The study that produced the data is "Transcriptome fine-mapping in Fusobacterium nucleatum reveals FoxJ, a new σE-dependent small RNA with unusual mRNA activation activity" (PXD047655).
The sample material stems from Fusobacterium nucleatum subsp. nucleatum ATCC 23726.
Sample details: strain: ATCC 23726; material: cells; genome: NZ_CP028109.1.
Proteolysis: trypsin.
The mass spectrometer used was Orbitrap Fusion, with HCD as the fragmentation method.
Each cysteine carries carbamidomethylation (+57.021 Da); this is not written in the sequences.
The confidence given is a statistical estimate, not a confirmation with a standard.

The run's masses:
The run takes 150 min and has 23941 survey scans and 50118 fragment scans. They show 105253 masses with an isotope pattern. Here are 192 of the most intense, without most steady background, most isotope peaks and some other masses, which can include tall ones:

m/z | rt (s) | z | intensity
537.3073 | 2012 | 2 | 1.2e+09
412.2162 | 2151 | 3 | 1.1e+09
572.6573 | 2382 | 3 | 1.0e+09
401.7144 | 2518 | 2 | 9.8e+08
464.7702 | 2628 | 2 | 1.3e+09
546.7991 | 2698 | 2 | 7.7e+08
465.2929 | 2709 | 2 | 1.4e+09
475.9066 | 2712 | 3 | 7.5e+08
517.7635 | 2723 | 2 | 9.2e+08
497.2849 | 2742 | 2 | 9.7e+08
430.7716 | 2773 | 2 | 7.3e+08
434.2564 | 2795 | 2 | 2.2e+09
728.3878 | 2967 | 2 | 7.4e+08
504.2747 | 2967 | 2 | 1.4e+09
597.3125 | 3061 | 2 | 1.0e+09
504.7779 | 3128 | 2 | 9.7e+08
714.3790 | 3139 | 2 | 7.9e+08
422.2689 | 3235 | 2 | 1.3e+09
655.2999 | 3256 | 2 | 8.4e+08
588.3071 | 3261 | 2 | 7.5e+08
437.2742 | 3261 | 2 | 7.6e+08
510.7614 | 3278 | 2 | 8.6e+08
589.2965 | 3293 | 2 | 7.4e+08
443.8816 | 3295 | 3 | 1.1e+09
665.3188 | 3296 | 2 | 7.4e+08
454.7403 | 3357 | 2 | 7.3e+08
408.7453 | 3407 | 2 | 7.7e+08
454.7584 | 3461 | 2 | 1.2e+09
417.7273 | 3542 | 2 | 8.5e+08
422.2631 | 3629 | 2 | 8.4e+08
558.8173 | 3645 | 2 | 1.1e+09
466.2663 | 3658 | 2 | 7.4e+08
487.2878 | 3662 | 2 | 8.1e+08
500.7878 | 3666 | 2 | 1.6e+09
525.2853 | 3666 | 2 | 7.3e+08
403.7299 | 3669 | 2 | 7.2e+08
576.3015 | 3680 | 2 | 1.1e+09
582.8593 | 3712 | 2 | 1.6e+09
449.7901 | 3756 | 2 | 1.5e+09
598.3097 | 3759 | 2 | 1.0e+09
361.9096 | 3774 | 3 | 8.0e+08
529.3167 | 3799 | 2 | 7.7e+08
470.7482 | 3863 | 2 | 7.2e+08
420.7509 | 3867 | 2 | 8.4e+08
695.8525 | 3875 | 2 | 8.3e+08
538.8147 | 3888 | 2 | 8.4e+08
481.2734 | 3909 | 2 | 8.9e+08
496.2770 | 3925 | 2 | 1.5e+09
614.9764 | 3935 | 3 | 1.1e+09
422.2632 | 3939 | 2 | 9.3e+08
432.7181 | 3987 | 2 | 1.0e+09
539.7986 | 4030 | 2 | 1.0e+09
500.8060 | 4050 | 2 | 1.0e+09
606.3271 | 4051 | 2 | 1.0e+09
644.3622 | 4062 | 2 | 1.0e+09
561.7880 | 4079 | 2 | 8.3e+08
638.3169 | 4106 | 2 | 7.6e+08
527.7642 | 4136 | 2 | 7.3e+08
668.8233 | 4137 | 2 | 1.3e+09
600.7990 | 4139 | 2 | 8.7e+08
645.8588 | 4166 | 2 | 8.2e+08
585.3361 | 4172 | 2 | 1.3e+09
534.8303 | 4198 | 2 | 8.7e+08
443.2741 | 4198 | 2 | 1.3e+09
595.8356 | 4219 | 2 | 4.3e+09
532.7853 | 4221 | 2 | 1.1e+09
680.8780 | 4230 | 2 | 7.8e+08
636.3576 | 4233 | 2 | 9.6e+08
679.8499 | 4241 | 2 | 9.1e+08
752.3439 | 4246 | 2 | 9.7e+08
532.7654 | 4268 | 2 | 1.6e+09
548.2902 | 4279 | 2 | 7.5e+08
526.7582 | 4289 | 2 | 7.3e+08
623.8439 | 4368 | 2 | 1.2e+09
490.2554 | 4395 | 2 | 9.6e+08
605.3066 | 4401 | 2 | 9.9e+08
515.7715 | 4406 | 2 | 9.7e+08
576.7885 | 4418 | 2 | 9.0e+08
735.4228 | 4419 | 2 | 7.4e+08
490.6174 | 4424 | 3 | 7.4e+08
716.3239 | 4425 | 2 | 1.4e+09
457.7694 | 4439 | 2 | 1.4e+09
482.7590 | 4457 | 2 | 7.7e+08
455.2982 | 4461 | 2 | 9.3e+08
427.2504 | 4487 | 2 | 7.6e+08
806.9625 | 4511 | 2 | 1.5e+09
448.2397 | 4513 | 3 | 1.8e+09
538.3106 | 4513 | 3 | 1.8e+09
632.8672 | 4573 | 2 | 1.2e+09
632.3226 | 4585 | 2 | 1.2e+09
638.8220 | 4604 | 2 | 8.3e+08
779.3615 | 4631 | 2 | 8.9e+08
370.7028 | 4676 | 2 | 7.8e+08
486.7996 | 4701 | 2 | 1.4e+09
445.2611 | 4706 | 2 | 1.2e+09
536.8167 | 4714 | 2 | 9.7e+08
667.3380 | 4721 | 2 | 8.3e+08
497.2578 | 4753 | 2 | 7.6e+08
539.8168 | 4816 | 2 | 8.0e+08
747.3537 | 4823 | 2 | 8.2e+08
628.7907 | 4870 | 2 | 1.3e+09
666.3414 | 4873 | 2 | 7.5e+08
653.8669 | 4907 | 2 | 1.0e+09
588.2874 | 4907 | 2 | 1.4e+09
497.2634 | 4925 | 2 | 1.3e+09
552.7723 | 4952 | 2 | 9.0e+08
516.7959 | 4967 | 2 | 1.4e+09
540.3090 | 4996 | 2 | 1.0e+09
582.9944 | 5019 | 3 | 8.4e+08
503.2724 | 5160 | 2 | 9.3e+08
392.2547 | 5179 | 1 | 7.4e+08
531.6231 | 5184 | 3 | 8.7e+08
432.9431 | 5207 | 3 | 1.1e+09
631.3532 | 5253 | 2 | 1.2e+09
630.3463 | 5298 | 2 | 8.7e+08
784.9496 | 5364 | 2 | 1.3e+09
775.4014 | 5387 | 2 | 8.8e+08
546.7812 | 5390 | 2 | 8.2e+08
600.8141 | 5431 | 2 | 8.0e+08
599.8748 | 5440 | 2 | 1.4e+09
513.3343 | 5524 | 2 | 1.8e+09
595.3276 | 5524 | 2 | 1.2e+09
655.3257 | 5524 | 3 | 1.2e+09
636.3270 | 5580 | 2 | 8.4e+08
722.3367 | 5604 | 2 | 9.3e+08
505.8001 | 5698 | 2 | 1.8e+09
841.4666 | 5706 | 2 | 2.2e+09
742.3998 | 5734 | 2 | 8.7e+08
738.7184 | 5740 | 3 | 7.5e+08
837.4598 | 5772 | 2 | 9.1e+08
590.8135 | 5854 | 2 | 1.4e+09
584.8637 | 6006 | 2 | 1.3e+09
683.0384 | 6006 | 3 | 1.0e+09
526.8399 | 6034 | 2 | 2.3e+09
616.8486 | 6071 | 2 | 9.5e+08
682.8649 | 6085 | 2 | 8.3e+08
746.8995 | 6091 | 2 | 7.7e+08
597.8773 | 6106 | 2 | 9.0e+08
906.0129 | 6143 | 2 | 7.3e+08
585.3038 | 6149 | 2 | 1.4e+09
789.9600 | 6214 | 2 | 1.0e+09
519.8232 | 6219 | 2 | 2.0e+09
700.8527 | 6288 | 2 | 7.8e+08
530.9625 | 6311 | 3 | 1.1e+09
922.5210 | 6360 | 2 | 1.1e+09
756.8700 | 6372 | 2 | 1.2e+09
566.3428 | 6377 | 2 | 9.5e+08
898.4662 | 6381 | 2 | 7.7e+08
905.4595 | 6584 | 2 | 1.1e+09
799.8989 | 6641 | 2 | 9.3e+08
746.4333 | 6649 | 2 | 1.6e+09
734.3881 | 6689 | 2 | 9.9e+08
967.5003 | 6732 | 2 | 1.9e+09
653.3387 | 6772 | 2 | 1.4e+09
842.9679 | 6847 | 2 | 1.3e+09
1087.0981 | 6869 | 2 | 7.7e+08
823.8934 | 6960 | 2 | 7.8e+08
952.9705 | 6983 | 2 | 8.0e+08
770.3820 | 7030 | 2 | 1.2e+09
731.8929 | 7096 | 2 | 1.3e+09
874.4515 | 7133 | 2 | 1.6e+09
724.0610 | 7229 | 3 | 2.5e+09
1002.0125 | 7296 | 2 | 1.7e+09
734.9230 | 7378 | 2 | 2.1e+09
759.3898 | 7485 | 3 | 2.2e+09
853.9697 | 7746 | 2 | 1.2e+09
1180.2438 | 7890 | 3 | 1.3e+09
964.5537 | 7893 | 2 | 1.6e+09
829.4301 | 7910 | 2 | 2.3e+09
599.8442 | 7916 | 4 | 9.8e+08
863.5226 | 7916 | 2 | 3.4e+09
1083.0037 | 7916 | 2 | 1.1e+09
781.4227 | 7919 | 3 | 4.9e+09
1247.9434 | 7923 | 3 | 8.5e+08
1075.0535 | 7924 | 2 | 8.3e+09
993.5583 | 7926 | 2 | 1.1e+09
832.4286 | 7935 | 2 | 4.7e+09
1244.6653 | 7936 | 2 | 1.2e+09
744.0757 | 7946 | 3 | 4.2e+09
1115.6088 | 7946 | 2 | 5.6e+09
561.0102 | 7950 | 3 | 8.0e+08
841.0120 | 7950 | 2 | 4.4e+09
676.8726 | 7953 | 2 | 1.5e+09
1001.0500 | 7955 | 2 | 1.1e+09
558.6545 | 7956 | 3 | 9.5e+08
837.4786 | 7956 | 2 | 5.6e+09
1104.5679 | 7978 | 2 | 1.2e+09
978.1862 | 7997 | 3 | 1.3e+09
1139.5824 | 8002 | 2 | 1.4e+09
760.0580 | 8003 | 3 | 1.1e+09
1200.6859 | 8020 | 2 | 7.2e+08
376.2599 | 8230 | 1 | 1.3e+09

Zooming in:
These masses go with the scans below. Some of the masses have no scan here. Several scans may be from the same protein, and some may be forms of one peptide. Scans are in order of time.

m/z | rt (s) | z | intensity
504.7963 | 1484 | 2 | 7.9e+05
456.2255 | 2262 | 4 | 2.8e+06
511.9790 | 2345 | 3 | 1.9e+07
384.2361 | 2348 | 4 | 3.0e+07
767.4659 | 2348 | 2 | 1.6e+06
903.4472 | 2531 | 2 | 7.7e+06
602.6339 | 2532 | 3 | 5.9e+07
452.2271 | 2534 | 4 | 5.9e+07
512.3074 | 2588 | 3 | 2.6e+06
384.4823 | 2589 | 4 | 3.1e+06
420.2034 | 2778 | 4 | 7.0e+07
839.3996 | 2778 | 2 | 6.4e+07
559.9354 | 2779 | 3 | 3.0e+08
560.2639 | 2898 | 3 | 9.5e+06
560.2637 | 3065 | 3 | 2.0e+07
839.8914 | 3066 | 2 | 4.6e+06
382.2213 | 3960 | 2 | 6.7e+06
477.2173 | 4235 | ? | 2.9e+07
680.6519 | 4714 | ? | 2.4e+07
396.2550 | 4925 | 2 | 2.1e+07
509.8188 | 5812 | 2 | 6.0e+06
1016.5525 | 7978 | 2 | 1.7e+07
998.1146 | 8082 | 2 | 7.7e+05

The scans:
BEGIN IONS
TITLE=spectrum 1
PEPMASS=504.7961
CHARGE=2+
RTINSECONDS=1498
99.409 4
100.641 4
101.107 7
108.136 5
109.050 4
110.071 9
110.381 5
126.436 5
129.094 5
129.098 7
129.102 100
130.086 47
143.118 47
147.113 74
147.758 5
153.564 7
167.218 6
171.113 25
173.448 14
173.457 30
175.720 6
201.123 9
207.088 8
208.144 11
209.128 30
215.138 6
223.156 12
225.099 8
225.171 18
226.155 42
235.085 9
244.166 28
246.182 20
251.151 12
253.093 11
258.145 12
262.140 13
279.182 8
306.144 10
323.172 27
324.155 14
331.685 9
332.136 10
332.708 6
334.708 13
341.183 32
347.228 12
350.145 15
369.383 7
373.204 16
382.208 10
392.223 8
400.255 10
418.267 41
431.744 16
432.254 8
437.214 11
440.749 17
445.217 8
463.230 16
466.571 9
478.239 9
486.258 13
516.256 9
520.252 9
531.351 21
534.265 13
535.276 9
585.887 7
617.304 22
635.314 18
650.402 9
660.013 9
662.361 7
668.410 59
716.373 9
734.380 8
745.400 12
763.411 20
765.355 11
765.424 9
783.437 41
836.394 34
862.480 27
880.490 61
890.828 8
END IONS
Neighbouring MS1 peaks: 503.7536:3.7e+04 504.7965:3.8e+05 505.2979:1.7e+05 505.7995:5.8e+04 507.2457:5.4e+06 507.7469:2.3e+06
Match: KPN[Deamidated]HIATVK (near certain)
Ions assigned: 101.11 is a1; 110.07 is H immonium; 129.10 is y1-18; 130.09 is y1-17; 147.11 is y1; 201.12 is y4-17^2; 208.14 is b2-18; 209.13 is b2-17; 223.16 is internal-HI-28; 225.10 is internal-N[Deamidated]H-28; 226.16 is b2; 246.18 is y2; 251.15 is internal-HI; 253.09 is internal-N[Deamidated]H; 323.17 is b3-18; 324.16 is b3-17; 331.69 is b6^2; 334.71 is y6^2; 341.18 is b3; 347.23 is y3; 350.15 is internal-PN[Deamidated]H; 373.20 is b7-18^2; 382.21 is b7^2; 392.22 is y7^2; 400.26 is y4-18; 418.27 is y4; 431.74 is b8^2; 437.21 is internal-N[Deamidated]HIA; 440.75 is y8^2; 463.23 is internal-PN[Deamidated]HI; 478.24 is b4; 531.35 is y5; 534.27 is internal-PN[Deamidated]HIA; 635.31 is internal-PN[Deamidated]HIAT; 650.40 is y6-18; 662.36 is b6; 668.41 is y6; 745.40 is b7-18; 763.41 is b7; 765.42 is y7-18; 783.44 is y7; 862.48 is b8; 880.49 is y8

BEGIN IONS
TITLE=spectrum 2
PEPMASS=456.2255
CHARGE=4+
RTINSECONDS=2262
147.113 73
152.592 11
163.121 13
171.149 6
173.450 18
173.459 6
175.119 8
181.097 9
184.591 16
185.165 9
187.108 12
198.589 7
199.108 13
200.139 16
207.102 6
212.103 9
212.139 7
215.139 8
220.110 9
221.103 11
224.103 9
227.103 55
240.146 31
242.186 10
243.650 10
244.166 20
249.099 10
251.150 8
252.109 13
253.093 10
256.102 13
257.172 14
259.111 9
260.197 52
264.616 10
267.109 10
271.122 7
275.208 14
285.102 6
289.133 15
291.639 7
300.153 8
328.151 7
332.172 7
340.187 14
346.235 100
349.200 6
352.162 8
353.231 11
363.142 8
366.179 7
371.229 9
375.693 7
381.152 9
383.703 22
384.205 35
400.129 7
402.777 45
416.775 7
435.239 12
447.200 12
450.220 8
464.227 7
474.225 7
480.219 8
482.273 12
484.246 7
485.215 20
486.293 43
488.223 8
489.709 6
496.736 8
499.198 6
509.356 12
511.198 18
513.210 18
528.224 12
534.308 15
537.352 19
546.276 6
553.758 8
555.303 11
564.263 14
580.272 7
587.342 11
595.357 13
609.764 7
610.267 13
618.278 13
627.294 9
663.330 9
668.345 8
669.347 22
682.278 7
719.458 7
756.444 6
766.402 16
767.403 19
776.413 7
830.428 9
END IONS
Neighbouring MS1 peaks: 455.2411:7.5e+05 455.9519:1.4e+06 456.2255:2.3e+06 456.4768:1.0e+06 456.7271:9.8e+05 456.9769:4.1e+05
Match: KM[Oxidation]HDVVEHNETPELK (near certain)
Ions assigned: 147.11 is y1; 198.59 is b3-17^2; 207.10 is b3^2; 212.14 is b2-64; 242.19 is y2-18; 243.65 is y4^2; 256.10 is b4-17^2; 259.11 is b2-17; 260.20 is y2; 264.62 is b4^2; 328.15 is internal-ETP; 340.19 is internal-PEL; 349.20 is b3-64; 352.16 is internal-HDV; 363.14 is internal-EHN-18; 366.18 is y9^3; 371.23 is y3-18; 381.15 is internal-EHN; 400.13 is internal-M[Oxidation]HD; 464.23 is b4-64; 480.22 is internal-VEHN; 484.25 is y8^2; 486.29 is y4; 488.22 is b8-17^2; 496.74 is b8^2; 499.20 is internal-M[Oxidation]HDV; 511.20 is b4-17; 528.22 is b4; 553.76 is b9^2; 587.34 is y5; 609.76 is b10-17^2; 610.27 is b5-17; 618.28 is b10^2; 627.29 is b5; 830.43 is y7

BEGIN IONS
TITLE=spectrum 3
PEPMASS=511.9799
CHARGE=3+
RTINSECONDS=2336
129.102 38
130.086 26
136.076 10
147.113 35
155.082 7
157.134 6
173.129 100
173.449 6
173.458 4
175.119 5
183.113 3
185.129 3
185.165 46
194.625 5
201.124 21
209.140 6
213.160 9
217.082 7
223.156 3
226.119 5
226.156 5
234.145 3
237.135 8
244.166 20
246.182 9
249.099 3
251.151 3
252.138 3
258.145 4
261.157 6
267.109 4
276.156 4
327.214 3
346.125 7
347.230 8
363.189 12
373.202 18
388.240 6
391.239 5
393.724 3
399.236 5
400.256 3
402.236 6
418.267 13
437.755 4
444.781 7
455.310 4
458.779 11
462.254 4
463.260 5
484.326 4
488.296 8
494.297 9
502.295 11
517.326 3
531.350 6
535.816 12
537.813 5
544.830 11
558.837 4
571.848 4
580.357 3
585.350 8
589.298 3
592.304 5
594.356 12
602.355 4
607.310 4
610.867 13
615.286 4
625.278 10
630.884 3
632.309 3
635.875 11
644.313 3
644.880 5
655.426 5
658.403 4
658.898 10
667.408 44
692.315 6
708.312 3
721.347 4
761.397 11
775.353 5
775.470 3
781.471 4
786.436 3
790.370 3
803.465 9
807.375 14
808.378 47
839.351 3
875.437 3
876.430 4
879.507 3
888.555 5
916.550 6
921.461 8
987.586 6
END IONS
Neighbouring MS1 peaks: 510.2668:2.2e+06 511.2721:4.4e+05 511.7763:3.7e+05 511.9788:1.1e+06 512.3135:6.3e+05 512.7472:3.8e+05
Relative to scan 1, the neutral mass is about 525.34 Da heavier. The peaks in common include that scan's y1, y2, y3, y4 and y5. Shifted by that mass, divided by the ion's charge: that scan's b6^2 to 594.36 (b11^2 here), b7^2 to 644.88 (b12^2 here).
Match: SIIGRKPNHIATVK (near certain)
Ions assigned: 129.10 is y1-18; 130.09 is y1-17; 147.11 is y1; 173.13 is a2; 183.11 is b2-18; 201.12 is b2; 246.18 is y2; 327.21 is internal-IGR; 347.23 is y3; 400.26 is y4-18; 418.27 is y4; 455.31 is internal-IGRK; 502.30 is b9^2; 531.35 is y5; 558.84 is b10^2; 585.35 is b11-18^2; 594.36 is b11^2; 602.36 is y11-17^2; 610.87 is y11^2; 635.88 is b12-18^2; 644.88 is b12^2; 655.43 is b6; 658.40 is y12-18^2; 658.90 is y12-17^2; 667.41 is y12^2; 879.51 is y8

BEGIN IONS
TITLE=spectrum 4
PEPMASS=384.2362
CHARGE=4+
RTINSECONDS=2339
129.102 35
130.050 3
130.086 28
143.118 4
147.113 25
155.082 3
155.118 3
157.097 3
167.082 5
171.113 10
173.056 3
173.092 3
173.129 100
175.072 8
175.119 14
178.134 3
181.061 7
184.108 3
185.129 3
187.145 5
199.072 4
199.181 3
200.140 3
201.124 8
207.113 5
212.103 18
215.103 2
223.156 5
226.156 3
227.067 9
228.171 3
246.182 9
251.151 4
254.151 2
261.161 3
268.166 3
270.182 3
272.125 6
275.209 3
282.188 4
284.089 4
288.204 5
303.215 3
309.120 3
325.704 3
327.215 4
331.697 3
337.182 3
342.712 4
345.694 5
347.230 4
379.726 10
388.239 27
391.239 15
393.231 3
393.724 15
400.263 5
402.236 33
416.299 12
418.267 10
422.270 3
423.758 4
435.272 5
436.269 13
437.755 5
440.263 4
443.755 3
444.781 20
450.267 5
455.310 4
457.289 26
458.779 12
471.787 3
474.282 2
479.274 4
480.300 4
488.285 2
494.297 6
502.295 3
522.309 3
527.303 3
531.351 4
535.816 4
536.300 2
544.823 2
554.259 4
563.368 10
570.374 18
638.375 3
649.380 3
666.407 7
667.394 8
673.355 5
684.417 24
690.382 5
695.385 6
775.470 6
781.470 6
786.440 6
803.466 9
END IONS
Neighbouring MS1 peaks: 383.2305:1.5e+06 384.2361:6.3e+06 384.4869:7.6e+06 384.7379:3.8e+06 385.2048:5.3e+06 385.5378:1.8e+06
Same neutral mass as scan 3, in a different charge state and at about the same time. The peaks in common include that scan's b2, b9^2, y1, y2, y3, y4 and y5.
Match: SIIGRKPNHIATVK (near certain)
Ions assigned: 129.10 is y1-18; 130.09 is y1-17; 147.11 is y1; 173.13 is a2; 201.12 is b2; 228.17 is y2-18; 246.18 is y2; 325.70 is y6-18^2; 327.22 is internal-IGR; 347.23 is y3; 418.27 is y4; 455.31 is internal-IGRK; 502.30 is b9^2; 531.35 is y5

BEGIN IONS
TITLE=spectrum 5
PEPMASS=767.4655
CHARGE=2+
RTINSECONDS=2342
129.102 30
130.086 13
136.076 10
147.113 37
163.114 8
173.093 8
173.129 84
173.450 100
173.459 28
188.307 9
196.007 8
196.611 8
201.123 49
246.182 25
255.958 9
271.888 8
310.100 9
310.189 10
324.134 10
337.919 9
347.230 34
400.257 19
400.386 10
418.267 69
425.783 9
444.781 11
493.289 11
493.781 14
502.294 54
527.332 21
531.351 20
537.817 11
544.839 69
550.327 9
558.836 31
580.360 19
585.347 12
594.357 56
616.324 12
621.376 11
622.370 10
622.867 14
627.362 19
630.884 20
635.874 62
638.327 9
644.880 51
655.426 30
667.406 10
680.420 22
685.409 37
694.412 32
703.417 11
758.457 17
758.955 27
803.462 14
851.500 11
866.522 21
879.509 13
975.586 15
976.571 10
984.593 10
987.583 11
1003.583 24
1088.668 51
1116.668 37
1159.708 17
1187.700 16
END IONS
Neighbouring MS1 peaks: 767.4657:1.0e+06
The same neutral mass as scan 4, in a different charge state and at about the same time. The peaks in common include scan 4's b2, b9^2, y1, y2, y3, y4 and y5.
Match: SIIGRKPNHIATVK (near certain)
Ions assigned: 129.10 is y1-18; 130.09 is y1-17; 147.11 is y1; 173.09 is internal-AT; 173.13 is a2; 201.12 is b2; 246.18 is y2; 347.23 is y3; 400.26 is y4-18; 418.27 is y4; 493.29 is b9-18^2; 493.78 is b9-17^2; 502.29 is b9^2; 527.33 is b5; 531.35 is y5; 550.33 is b10-17^2; 558.84 is b10^2; 585.35 is b11-18^2; 594.36 is b11^2; 635.87 is b12-18^2; 644.88 is b12^2; 655.43 is b6; 667.41 is y12^2; 685.41 is b13-18^2; 694.41 is b13^2; 758.46 is precursor-18^2; 758.96 is precursor-17^2; 866.52 is b8; 879.51 is y8; 975.59 is a9; 1003.58 is b9; 1088.67 is a10; 1116.67 is b10; 1159.71 is a11; 1187.70 is b11

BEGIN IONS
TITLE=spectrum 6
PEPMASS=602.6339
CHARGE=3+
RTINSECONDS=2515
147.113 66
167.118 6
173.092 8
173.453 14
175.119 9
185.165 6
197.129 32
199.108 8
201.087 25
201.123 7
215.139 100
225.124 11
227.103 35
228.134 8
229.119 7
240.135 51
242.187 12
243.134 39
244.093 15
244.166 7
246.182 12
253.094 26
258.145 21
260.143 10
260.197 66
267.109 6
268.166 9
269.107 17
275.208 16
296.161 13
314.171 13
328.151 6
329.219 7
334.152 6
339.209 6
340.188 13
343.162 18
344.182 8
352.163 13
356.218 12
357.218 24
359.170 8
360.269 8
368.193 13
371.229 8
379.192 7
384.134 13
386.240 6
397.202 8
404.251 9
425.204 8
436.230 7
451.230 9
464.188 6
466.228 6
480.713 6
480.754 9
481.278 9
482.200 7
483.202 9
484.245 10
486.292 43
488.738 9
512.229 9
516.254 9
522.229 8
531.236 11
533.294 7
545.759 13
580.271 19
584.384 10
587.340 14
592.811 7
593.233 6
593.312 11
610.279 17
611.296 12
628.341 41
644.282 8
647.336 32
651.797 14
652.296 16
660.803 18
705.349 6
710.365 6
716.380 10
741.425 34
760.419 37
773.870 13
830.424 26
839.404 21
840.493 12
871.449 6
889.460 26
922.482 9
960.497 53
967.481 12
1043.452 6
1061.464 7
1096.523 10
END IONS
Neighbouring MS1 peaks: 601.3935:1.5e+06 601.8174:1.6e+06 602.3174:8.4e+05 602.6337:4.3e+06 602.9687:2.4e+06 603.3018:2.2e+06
Compared with scan 2, this peptide measures about 15.99 Da lighter. Shared peaks include that scan's y1, y2, y4, y5, y7 and y8^2. Shifted by that mass, divided by the ion's charge: scan 2's b4 to 512.23, b5 to 611.30, b8^2 to 488.74, b9^2 to 545.76, b10^2 to 610.28.
Match: KMHDVVEHNETPELK (near certain)
Ions assigned: 147.11 is y1; 242.19 is y2-18; 260.14 is b2; 260.20 is y2; 314.17 is internal-DVV; 328.15 is internal-ETP; 340.19 is internal-PEL; 352.16 is internal-HDV; 371.23 is y3-18; 379.19 is b3-18; 384.13 is internal-MHD; 397.20 is b3; 451.23 is internal-HDVV; 482.20 is internal-HNET; 483.20 is internal-MHDV; 484.25 is y8^2; 486.29 is y4; 488.74 is b8^2; 512.23 is b4; 516.25 is y13^3; 545.76 is b9^2; 587.34 is y5; 610.28 is b10^2; 611.30 is b5; 651.80 is b11-18^2; 652.30 is b11-17^2; 660.80 is b11^2; 705.35 is y12^2; 710.37 is b6; 716.38 is y6; 773.87 is y13^2; 830.42 is y7; 839.40 is b7; 967.48 is y8; 1096.52 is y9

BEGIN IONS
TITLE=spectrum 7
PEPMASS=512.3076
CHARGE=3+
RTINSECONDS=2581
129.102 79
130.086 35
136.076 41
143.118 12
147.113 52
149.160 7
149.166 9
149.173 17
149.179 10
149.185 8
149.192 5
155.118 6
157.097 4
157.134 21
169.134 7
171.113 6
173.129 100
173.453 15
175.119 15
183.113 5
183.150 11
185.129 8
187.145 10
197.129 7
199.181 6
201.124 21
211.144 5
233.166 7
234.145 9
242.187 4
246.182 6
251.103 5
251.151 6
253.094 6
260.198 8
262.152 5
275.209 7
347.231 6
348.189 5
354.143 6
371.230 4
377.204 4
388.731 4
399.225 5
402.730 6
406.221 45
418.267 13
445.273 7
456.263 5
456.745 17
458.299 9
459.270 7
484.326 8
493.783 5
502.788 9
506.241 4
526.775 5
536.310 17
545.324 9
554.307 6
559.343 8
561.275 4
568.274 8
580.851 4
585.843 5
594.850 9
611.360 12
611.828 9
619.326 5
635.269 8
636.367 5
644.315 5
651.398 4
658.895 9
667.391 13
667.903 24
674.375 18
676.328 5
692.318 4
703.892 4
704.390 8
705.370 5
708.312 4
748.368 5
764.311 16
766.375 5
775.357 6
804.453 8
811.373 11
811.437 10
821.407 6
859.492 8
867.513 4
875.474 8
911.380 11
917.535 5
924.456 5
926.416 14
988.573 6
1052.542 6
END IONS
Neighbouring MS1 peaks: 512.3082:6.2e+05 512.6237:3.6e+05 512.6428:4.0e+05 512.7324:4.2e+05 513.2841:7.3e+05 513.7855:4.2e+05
Compared with scan 3, the neutral mass is about 0.98 Da heavier. Recurring here: that scan's b2, y1, y2, y3 and y4. Shifted by that mass, divided by the ion's charge: that scan's b9^2 to 502.79, b11^2 to 594.85, y11^2 to 611.36, y12^2 to 667.90.
Match: SIIGRKPN[Deamidated]HIATVK (very likely)
Ions assigned: 129.10 is y1-18; 130.09 is y1-17; 147.11 is y1; 173.13 is a2; 183.11 is b2-18; 201.12 is b2; 246.18 is y2; 347.23 is y3; 371.23 is b4; 418.27 is y4; 493.78 is b9-18^2; 502.79 is b9^2; 585.84 is b11-18^2; 594.85 is b11^2; 611.36 is y11^2; 636.37 is b12-18^2; 658.90 is y12-18^2; 667.90 is y12^2; 867.51 is b8

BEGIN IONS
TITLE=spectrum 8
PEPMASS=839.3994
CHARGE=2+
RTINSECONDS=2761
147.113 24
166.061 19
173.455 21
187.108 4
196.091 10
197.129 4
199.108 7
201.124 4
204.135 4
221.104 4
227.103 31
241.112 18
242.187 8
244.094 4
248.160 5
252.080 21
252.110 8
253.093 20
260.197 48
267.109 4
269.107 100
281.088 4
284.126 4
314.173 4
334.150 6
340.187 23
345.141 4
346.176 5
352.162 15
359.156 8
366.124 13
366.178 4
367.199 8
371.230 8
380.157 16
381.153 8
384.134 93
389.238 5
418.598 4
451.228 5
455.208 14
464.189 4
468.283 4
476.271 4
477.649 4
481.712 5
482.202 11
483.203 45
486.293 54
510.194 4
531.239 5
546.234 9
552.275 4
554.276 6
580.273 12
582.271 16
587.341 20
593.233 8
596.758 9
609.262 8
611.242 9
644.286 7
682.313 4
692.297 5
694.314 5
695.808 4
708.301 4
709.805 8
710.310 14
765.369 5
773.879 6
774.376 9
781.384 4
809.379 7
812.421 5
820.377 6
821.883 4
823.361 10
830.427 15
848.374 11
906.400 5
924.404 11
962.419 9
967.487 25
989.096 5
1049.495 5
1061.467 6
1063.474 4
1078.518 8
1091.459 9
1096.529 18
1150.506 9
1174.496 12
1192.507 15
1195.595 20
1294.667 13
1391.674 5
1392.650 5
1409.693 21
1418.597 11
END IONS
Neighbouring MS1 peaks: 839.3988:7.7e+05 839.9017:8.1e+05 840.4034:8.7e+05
Against scan 6, this peptide measures about 128.10 Da lighter. Recurring here: scan 6's y1, y2, y4, y5, y7, y8, y9 and y13^2. Moved by the same mass, divided by the ion's charge: that scan's b3 to 269.11 (b2 here), b4 to 384.13 (b3 here), b5 to 483.20 (b4 here), b6 to 582.27 (b5 here), b9^2 to 481.71 (b8^2 here).
Match: MHDVVEHNETPELK (near certain)
Ions assigned: 147.11 is y1; 199.11 is internal-TP; 227.10 is internal-PE; 241.11 is a2; 242.19 is y2-18; 244.09 is internal-NE; 252.11 is internal-HN; 253.09 is internal-HD; 260.20 is y2; 267.11 is internal-EH; 269.11 is b2; 314.17 is internal-DVV; 340.19 is internal-PEL; 345.14 is internal-NET; 352.16 is internal-HDV; 366.12 is b3-18; 366.18 is internal-VEH; 371.23 is y3-18; 381.15 is internal-EHN; 384.13 is b3; 389.24 is y3; 451.23 is internal-HDVV; 455.21 is a4; 468.28 is y4-18; 481.71 is b8^2; 482.20 is internal-HNET; 483.20 is b4; 486.29 is y4; 510.19 is internal-EHNE; 546.23 is b9^2; 554.28 is a5; 582.27 is b5; 587.34 is y5; 596.76 is b10^2; 709.81 is b12^2; 765.37 is y13-17^2; 773.88 is y13^2; 774.38 is y13^2+i; 812.42 is y7-18; 820.38 is a7; 830.43 is y7; 848.37 is b7; 962.42 is b8; 967.49 is y8; 1078.52 is y9-18; 1091.46 is b9; 1096.53 is y9; 1174.50 is b10-18; 1192.51 is b10; 1195.60 is y10; 1294.67 is y11; 1391.67 is y12-18; 1409.69 is y12; 1418.60 is b12

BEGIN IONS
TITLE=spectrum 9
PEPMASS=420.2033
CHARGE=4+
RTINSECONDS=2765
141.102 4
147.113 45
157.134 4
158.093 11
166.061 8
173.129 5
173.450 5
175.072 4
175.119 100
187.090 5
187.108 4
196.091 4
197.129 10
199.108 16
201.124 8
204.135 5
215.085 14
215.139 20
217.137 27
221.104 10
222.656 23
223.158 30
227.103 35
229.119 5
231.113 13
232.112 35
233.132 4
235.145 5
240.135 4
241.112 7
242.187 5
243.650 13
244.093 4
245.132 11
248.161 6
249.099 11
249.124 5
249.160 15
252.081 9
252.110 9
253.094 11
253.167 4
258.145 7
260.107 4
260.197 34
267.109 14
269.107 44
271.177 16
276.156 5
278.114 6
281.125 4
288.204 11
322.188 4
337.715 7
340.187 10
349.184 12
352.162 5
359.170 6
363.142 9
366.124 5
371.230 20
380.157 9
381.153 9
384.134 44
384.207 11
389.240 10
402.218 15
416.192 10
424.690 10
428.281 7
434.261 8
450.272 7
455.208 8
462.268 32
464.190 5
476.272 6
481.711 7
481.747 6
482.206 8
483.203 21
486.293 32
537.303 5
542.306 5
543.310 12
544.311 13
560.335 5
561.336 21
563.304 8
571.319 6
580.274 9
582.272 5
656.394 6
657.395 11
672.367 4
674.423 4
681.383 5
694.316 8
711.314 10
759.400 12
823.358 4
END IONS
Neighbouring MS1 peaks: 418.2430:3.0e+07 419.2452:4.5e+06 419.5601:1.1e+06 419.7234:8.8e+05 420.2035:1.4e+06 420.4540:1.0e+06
The same neutral mass as scan 8, at another charge and at about the same time. Recurring here: that scan's b3, b4, b5, b8^2, y1, y2, y3 and y4.
Match: MHDVVEHNETPELK (near certain)
Ions assigned: 147.11 is y1; 241.11 is a2; 242.19 is y2-18; 243.65 is y4^2; 260.20 is y2; 269.11 is b2; 340.19 is internal-PEL; 352.16 is internal-HDV; 363.14 is internal-EHN-18; 366.12 is b3-18; 371.23 is y3-18; 381.15 is internal-EHN; 384.13 is b3; 389.24 is y3; 424.69 is b7^2; 455.21 is a4; 481.71 is b8^2; 483.20 is b4; 486.29 is y4; 582.27 is b5; 711.31 is b6
Likely interfering peptide: CVEISTHSSLK/3 at m/z 420.88, with 260.11 is b2; 434.26 is y4; 571.32 is y5; 672.37 is y6; 759.40 is y7

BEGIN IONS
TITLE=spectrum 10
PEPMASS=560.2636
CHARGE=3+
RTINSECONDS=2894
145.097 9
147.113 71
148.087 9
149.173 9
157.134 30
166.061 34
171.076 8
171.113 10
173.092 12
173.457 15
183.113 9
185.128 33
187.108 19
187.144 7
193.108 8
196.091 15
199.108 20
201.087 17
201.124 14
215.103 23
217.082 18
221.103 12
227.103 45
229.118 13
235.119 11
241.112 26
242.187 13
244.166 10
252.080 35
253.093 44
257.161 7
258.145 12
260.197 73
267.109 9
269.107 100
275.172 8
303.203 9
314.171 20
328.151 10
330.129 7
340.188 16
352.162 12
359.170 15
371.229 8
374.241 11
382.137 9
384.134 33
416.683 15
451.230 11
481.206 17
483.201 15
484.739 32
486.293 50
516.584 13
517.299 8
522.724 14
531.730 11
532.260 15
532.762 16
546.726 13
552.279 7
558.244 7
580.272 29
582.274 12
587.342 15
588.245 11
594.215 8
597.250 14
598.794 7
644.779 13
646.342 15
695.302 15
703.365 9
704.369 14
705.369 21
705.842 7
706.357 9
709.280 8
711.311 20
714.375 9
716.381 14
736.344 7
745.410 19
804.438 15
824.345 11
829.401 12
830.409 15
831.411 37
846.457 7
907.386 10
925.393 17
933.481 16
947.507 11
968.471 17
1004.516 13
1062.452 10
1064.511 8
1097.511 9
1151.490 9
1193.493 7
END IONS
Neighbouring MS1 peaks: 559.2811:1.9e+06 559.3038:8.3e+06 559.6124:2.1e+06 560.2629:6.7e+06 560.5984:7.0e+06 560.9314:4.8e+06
Compared with scan 8, the neutral mass is about 0.98 Da heavier. The peaks in common include scan 8's b2, b3, b4, b5, y1, y2, y4 and y5. Moved by the same mass, divided by the ion's charge: scan 8's b9^2 to 546.73, b10 to 1193.49, b10^2 to 597.25, y7 to 831.41, y8 to 968.47.
Match: MHDVVEHN[Deamidated]ETPELK (near certain)
Ions assigned: 147.11 is y1; 241.11 is a2; 242.19 is y2-18; 260.20 is y2; 269.11 is b2; 314.17 is internal-DVV; 328.15 is internal-ETP; 340.19 is internal-PEL; 352.16 is internal-HDV; 371.23 is y3-18; 382.14 is internal-EHN[Deamidated]; 384.13 is b3; 451.23 is internal-HDVV; 481.21 is internal-VEHN[Deamidated]; 483.20 is b4; 484.74 is y8^2; 486.29 is y4; 516.58 is y13^3; 546.73 is b9^2; 582.27 is b5; 587.34 is y5; 588.25 is b10-18^2; 597.25 is b10^2; 598.79 is y10^2; 705.84 is y12^2; 711.31 is b6; 716.38 is y6; 831.41 is y7; 968.47 is y8; 1097.51 is y9; 1193.49 is b10

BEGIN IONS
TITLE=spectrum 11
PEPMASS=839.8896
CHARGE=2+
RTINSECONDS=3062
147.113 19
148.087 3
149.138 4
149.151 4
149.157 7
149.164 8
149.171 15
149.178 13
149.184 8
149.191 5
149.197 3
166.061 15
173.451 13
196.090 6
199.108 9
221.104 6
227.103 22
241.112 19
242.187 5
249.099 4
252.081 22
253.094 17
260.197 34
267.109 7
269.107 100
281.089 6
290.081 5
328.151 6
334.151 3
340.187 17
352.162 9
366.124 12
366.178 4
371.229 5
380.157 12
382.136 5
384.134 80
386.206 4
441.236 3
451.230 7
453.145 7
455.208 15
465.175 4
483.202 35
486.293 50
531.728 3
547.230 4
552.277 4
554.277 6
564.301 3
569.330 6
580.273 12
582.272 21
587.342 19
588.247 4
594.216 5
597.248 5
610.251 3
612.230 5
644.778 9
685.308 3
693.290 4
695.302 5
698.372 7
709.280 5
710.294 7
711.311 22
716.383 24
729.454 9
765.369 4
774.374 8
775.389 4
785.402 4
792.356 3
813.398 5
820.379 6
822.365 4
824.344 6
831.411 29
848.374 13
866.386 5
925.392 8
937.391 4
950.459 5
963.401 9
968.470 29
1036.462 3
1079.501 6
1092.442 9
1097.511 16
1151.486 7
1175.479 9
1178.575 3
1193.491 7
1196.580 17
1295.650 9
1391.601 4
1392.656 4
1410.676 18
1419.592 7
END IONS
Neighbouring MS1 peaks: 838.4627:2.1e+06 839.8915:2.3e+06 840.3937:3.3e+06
The same neutral mass as scan 10, in a different charge state, but 3 min later. The peaks in common include scan 10's y1, y2, y4, y5, y6, y7, y8 and y9.
Match: MHDVVEHN[Deamidated]ETPELK (near certain)
Ions assigned: 147.11 is y1; 199.11 is internal-TP; 227.10 is internal-PE; 241.11 is a2; 242.19 is y2-18; 249.10 is internal-EH-18; 253.09 is internal-HD; 260.20 is y2; 267.11 is internal-EH; 269.11 is b2; 328.15 is internal-ETP; 340.19 is internal-PEL; 352.16 is internal-HDV; 366.12 is b3-18; 366.18 is internal-VEH; 371.23 is y3-18; 382.14 is internal-EHN[Deamidated]; 384.13 is b3; 441.24 is internal-TPEL; 451.23 is internal-HDVV; 455.21 is a4; 483.20 is b4; 486.29 is y4; 554.28 is a5; 569.33 is y5-18; 582.27 is b5; 587.34 is y5; 588.25 is b10-18^2; 597.25 is b10^2; 698.37 is y6-18; 710.29 is b12^2; 711.31 is b6; 716.38 is y6; 765.37 is y13-18^2; 774.37 is y13^2; 813.40 is y7-18; 820.38 is a7; 831.41 is y7; 848.37 is b7; 950.46 is y8-18; 963.40 is b8; 968.47 is y8; 1079.50 is y9-18; 1092.44 is b9; 1097.51 is y9; 1175.48 is b10-18; 1178.58 is y10-18; 1193.49 is b10; 1196.58 is y10; 1295.65 is y11; 1392.66 is y12-18; 1410.68 is y12; 1419.59 is b12

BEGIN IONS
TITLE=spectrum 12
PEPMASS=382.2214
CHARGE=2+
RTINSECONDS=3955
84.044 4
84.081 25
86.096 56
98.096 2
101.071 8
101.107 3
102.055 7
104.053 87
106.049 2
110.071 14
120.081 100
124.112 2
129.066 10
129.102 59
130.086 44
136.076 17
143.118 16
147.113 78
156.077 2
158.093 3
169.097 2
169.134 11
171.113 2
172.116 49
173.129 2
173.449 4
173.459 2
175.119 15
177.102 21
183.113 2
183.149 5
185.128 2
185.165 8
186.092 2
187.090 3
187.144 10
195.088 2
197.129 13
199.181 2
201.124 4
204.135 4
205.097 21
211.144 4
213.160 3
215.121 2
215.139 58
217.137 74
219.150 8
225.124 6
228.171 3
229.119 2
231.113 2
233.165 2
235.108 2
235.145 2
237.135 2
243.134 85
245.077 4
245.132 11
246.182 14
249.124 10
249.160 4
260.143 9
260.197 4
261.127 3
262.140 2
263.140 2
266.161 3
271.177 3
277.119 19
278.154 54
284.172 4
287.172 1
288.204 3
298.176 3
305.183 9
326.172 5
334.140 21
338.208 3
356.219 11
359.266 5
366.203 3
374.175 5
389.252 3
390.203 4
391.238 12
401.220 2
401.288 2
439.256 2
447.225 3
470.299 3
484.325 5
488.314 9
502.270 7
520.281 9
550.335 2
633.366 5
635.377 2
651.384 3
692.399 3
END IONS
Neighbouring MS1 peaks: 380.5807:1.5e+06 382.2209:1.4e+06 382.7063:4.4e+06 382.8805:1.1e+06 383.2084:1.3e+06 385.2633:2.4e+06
Match: AGFELVK (near certain)
Ions assigned: 84.04 is E-18 immonium; 84.08 is K-17 immonium; 86.10 is L/I immonium; 101.07 is a2; 101.11 is K immonium; 102.06 is E immonium; 120.08 is F immonium; 129.07 is b2; 129.10 is y1-18; 130.09 is y1-17; 147.11 is y1; 228.17 is y2-18; 246.18 is y2; 334.14 is internal-GFE; 359.27 is y3; 390.20 is internal-FEL; 447.23 is internal-GFEL; 470.30 is y4-18; 635.38 is y5; 692.40 is y6

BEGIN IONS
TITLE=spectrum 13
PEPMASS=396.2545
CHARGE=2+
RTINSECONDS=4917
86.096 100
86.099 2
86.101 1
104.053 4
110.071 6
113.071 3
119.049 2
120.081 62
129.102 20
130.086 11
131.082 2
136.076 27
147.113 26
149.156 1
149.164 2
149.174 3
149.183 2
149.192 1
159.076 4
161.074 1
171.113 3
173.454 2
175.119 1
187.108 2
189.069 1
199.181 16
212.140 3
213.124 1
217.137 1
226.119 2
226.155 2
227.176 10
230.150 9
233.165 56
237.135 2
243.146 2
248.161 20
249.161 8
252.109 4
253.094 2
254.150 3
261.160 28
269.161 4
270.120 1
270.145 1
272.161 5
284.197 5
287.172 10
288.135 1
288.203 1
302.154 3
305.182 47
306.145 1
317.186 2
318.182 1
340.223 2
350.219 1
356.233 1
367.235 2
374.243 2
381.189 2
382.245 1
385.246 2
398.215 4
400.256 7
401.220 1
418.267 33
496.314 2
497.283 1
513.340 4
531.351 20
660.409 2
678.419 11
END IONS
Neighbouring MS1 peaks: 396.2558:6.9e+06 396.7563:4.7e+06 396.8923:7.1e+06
Match: IFLLGTK (near certain)
Ions assigned: 86.10 is L/I immonium; 120.08 is F immonium; 129.10 is y1-18; 130.09 is y1-17; 131.08 is internal-GT-28; 147.11 is y1; 159.08 is internal-GT; 171.11 is internal-LG; 199.18 is internal-LL-28; 227.18 is internal-LL; 230.15 is y2-18; 233.17 is a2; 248.16 is y2; 254.15 is internal-LGT-18; 261.16 is b2; 272.16 is internal-LGT; 284.20 is internal-LLG; 287.17 is y3-18; 305.18 is y3; 356.23 is b3-18; 374.24 is b3; 385.25 is internal-LLGT; 400.26 is y4-18; 418.27 is y4; 513.34 is y5-18; 531.35 is y5; 660.41 is y6-18; 678.42 is y6

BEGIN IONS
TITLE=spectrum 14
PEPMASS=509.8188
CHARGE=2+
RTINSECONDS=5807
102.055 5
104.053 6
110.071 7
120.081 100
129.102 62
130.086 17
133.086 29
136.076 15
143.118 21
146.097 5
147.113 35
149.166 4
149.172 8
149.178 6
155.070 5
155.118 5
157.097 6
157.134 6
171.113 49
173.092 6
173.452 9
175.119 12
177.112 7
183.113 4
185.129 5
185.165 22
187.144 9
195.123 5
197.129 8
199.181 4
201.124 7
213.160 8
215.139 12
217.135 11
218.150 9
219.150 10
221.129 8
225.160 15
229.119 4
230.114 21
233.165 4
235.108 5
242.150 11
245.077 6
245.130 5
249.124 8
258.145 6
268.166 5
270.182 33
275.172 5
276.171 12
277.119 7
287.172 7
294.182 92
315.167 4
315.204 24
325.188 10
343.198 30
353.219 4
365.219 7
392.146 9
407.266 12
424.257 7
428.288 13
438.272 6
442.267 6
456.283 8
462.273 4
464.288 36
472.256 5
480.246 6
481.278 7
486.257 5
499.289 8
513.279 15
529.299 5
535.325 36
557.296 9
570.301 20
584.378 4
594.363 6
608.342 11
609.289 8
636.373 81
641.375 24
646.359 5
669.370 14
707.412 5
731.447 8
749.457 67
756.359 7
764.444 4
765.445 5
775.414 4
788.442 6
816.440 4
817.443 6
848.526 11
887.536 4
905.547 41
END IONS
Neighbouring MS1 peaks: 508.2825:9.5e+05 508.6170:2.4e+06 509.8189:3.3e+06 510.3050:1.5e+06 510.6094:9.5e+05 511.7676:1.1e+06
Match: LGVLTAGIFK (near certain)
Ions assigned: 120.08 is F immonium; 129.10 is y1-18; 130.09 is y1-17; 143.12 is a2; 147.11 is y1; 157.10 is internal-GV; 171.11 is b2; 173.09 is internal-TA; 185.17 is internal-VL-28; 187.14 is internal-LT-28; 197.13 is internal-LT-18; 213.16 is internal-VL; 215.14 is internal-LT; 230.11 is internal-TAG; 242.15 is internal-AGI; 268.17 is y5^2; 270.18 is b3; 276.17 is y2-18; 294.18 is y2; 343.20 is internal-LTAG; 407.27 is y3; 464.29 is y4; 535.33 is y5; 594.36 is b7-18; 636.37 is y6; 731.45 is y7-18; 749.46 is y7; 848.53 is y8; 887.54 is y9-18; 905.55 is y9

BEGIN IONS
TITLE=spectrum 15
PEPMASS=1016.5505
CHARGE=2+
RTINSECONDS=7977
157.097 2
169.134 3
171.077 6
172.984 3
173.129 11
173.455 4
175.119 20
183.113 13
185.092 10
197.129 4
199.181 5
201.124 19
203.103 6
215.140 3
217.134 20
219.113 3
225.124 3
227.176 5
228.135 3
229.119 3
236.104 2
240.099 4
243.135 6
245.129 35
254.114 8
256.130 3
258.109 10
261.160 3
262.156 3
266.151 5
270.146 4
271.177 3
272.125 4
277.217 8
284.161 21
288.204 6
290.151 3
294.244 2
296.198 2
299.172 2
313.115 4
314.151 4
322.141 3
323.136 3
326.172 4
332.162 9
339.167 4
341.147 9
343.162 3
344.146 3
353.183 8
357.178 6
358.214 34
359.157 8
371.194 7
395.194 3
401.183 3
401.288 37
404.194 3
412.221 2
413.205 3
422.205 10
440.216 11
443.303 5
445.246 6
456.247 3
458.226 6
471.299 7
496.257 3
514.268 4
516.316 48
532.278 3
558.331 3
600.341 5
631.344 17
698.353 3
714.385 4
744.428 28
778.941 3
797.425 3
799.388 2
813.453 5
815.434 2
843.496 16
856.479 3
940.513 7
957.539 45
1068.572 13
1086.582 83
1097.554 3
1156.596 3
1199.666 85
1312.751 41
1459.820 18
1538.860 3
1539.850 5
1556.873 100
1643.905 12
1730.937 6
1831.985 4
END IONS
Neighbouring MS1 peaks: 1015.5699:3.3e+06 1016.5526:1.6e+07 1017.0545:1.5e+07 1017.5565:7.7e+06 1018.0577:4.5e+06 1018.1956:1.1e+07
Match: VTTSSPFLIENVLDDLIR (near certain)
Ions assigned: 157.10 is internal-SP-28; 173.13 is a2; 175.12 is y1; 183.11 is b2-18; 185.09 is internal-SP; 199.18 is internal-LI-28; 201.12 is b2; 203.10 is internal-TT; 215.14 is internal-IE-28; 217.13 is internal-PF-28; 225.12 is internal-IE-18; 227.18 is internal-LI; 229.12 is internal-LD; 243.14 is internal-IE; 245.13 is internal-PF; 254.11 is internal-SSP-18; 261.16 is internal-FL; 271.18 is y2-17; 272.13 is internal-SSP; 284.16 is b3-18; 288.20 is y2; 314.15 is internal-SPF-18; 332.16 is internal-SPF; 339.17 is internal-IEN-18; 343.16 is internal-ENV; 344.15 is internal-LDD; 357.18 is internal-IEN; 358.21 is internal-PFL; 371.19 is b4-18; 401.29 is y3; 445.25 is internal-SPFL; 456.25 is internal-IENV; 458.23 is b5-18; 471.30 is internal-PFLI; 516.32 is y4; 600.34 is y10^2; 631.34 is y5; 714.39 is internal-PFLIEN; 744.43 is y6; 778.94 is y13^2; 813.45 is y14-18^2; 815.43 is b8-18; 843.50 is y7; 940.51 is y8-17; 957.54 is y8; 1068.57 is y9-18; 1086.58 is y9; 1199.67 is y10; 1312.75 is y11; 1459.82 is y12; 1538.86 is y13-18; 1539.85 is y13-17; 1556.87 is y13; 1643.91 is y14; 1730.94 is y15; 1831.99 is y16

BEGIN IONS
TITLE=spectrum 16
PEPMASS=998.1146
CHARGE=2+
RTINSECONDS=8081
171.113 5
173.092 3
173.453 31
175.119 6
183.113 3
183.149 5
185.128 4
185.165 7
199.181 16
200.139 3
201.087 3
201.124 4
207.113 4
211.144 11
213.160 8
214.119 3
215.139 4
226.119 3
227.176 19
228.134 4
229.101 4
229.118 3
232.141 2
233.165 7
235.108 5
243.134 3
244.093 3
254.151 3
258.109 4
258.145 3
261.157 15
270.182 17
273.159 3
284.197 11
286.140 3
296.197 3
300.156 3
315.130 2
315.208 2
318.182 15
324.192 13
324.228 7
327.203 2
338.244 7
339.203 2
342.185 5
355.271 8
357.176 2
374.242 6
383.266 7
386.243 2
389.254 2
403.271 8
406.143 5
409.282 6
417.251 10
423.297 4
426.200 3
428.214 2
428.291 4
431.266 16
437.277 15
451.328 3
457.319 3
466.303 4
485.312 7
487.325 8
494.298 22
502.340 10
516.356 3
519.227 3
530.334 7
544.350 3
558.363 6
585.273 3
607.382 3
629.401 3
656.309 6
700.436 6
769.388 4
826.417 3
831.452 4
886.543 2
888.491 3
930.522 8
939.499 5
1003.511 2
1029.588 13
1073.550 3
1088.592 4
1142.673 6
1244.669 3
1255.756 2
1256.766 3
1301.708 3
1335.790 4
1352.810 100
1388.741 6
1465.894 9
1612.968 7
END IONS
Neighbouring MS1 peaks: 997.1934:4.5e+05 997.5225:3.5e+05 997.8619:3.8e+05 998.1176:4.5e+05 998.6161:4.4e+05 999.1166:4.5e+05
Match: VLGLFIPLIVVNCIVLGR (likely) / VLGIFIPLIVVNCIVLGR (long shot)
Ions assigned under the best match: 175.12 is y1; 185.17 is a2; 213.16 is b2; 232.14 is y2; 270.18 is b3; 284.20 is internal-LGL; 318.18 is internal-GLF; 324.23 is internal-IPL; 355.27 is a4; 374.24 is internal-LFI; 383.27 is b4; 423.30 is internal-PLIV; 431.27 is internal-LGLF; 502.34 is a5; 530.33 is b5; 831.45 is y7; 930.52 is y8; 1029.59 is y9; 1142.67 is y10; 1255.76 is y11; 1256.77 is y11+i; 1335.79 is y12-17; 1352.81 is y12; 1465.89 is y13; 1612.97 is y14

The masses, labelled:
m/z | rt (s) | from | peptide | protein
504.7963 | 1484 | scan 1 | KPN[Deamidated]HIATVK | rpmD
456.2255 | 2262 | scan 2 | KM[Oxidation]HDVVEHNETPELK | rpmD
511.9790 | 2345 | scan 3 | SIIGRKPNHIATVK | rpmD
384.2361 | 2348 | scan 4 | SIIGRKPNHIATVK | rpmD
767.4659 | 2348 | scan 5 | SIIGRKPNHIATVK | rpmD
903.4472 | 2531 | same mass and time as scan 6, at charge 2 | KMHDVVEHNETPELK | rpmD
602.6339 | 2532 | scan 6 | KMHDVVEHNETPELK | rpmD
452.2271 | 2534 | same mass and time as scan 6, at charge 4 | KMHDVVEHNETPELK | rpmD
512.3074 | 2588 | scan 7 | SIIGRKPN[Deamidated]HIATVK | rpmD
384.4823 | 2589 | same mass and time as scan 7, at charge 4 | SIIGRKPN[Deamidated]HIATVK | rpmD
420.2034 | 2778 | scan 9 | MHDVVEHNETPELK | rpmD
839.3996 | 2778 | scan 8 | MHDVVEHNETPELK | rpmD
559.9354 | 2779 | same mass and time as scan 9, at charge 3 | MHDVVEHNETPELK | rpmD
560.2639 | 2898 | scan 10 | MHDVVEHN[Deamidated]ETPELK | rpmD
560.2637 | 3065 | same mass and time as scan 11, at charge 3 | MHDVVEHN[Deamidated]ETPELK | rpmD
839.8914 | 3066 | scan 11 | MHDVVEHN[Deamidated]ETPELK | rpmD
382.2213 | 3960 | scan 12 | AGFELVK | Putative HAD hydrolase, TIGR01457 family (D5RB50)
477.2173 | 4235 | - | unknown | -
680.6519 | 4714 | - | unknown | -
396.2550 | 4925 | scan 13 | IFLLGTK | Putative HAD hydrolase, TIGR01457 family (D5RB50)
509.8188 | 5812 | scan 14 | LGVLTAGIFK | rnfE
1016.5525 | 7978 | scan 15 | VTTSSPFLIENVLDDLIR | rbn
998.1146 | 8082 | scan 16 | VLGLFIPLIVVNCIVLGR (I or L uncertain) | rnfE

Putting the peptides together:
- Scans 1, 2, 3, 4, 5, 6, 7, 8, 9, 10 and 11: 4 peptides of Large ribosomal subunit protein uL30 (rpmD, Q8RIH4). These scans cover residues 11-24 and 30-44 of its 61 residues.
- Scans 12 and 13: 2 peptides of Putative HAD hydrolase, TIGR01457 family (HMPREF0397_0435, D5RB50). These scans cover residues 103-109 and 118-124 of its 275 residues.
- Scans 14 and 16: 2 peptides of Ion-translocating oxidoreductase complex subunit E (rnfE, D5RF77). These scans cover residues 4-13 and 96-113 of its 205 residues.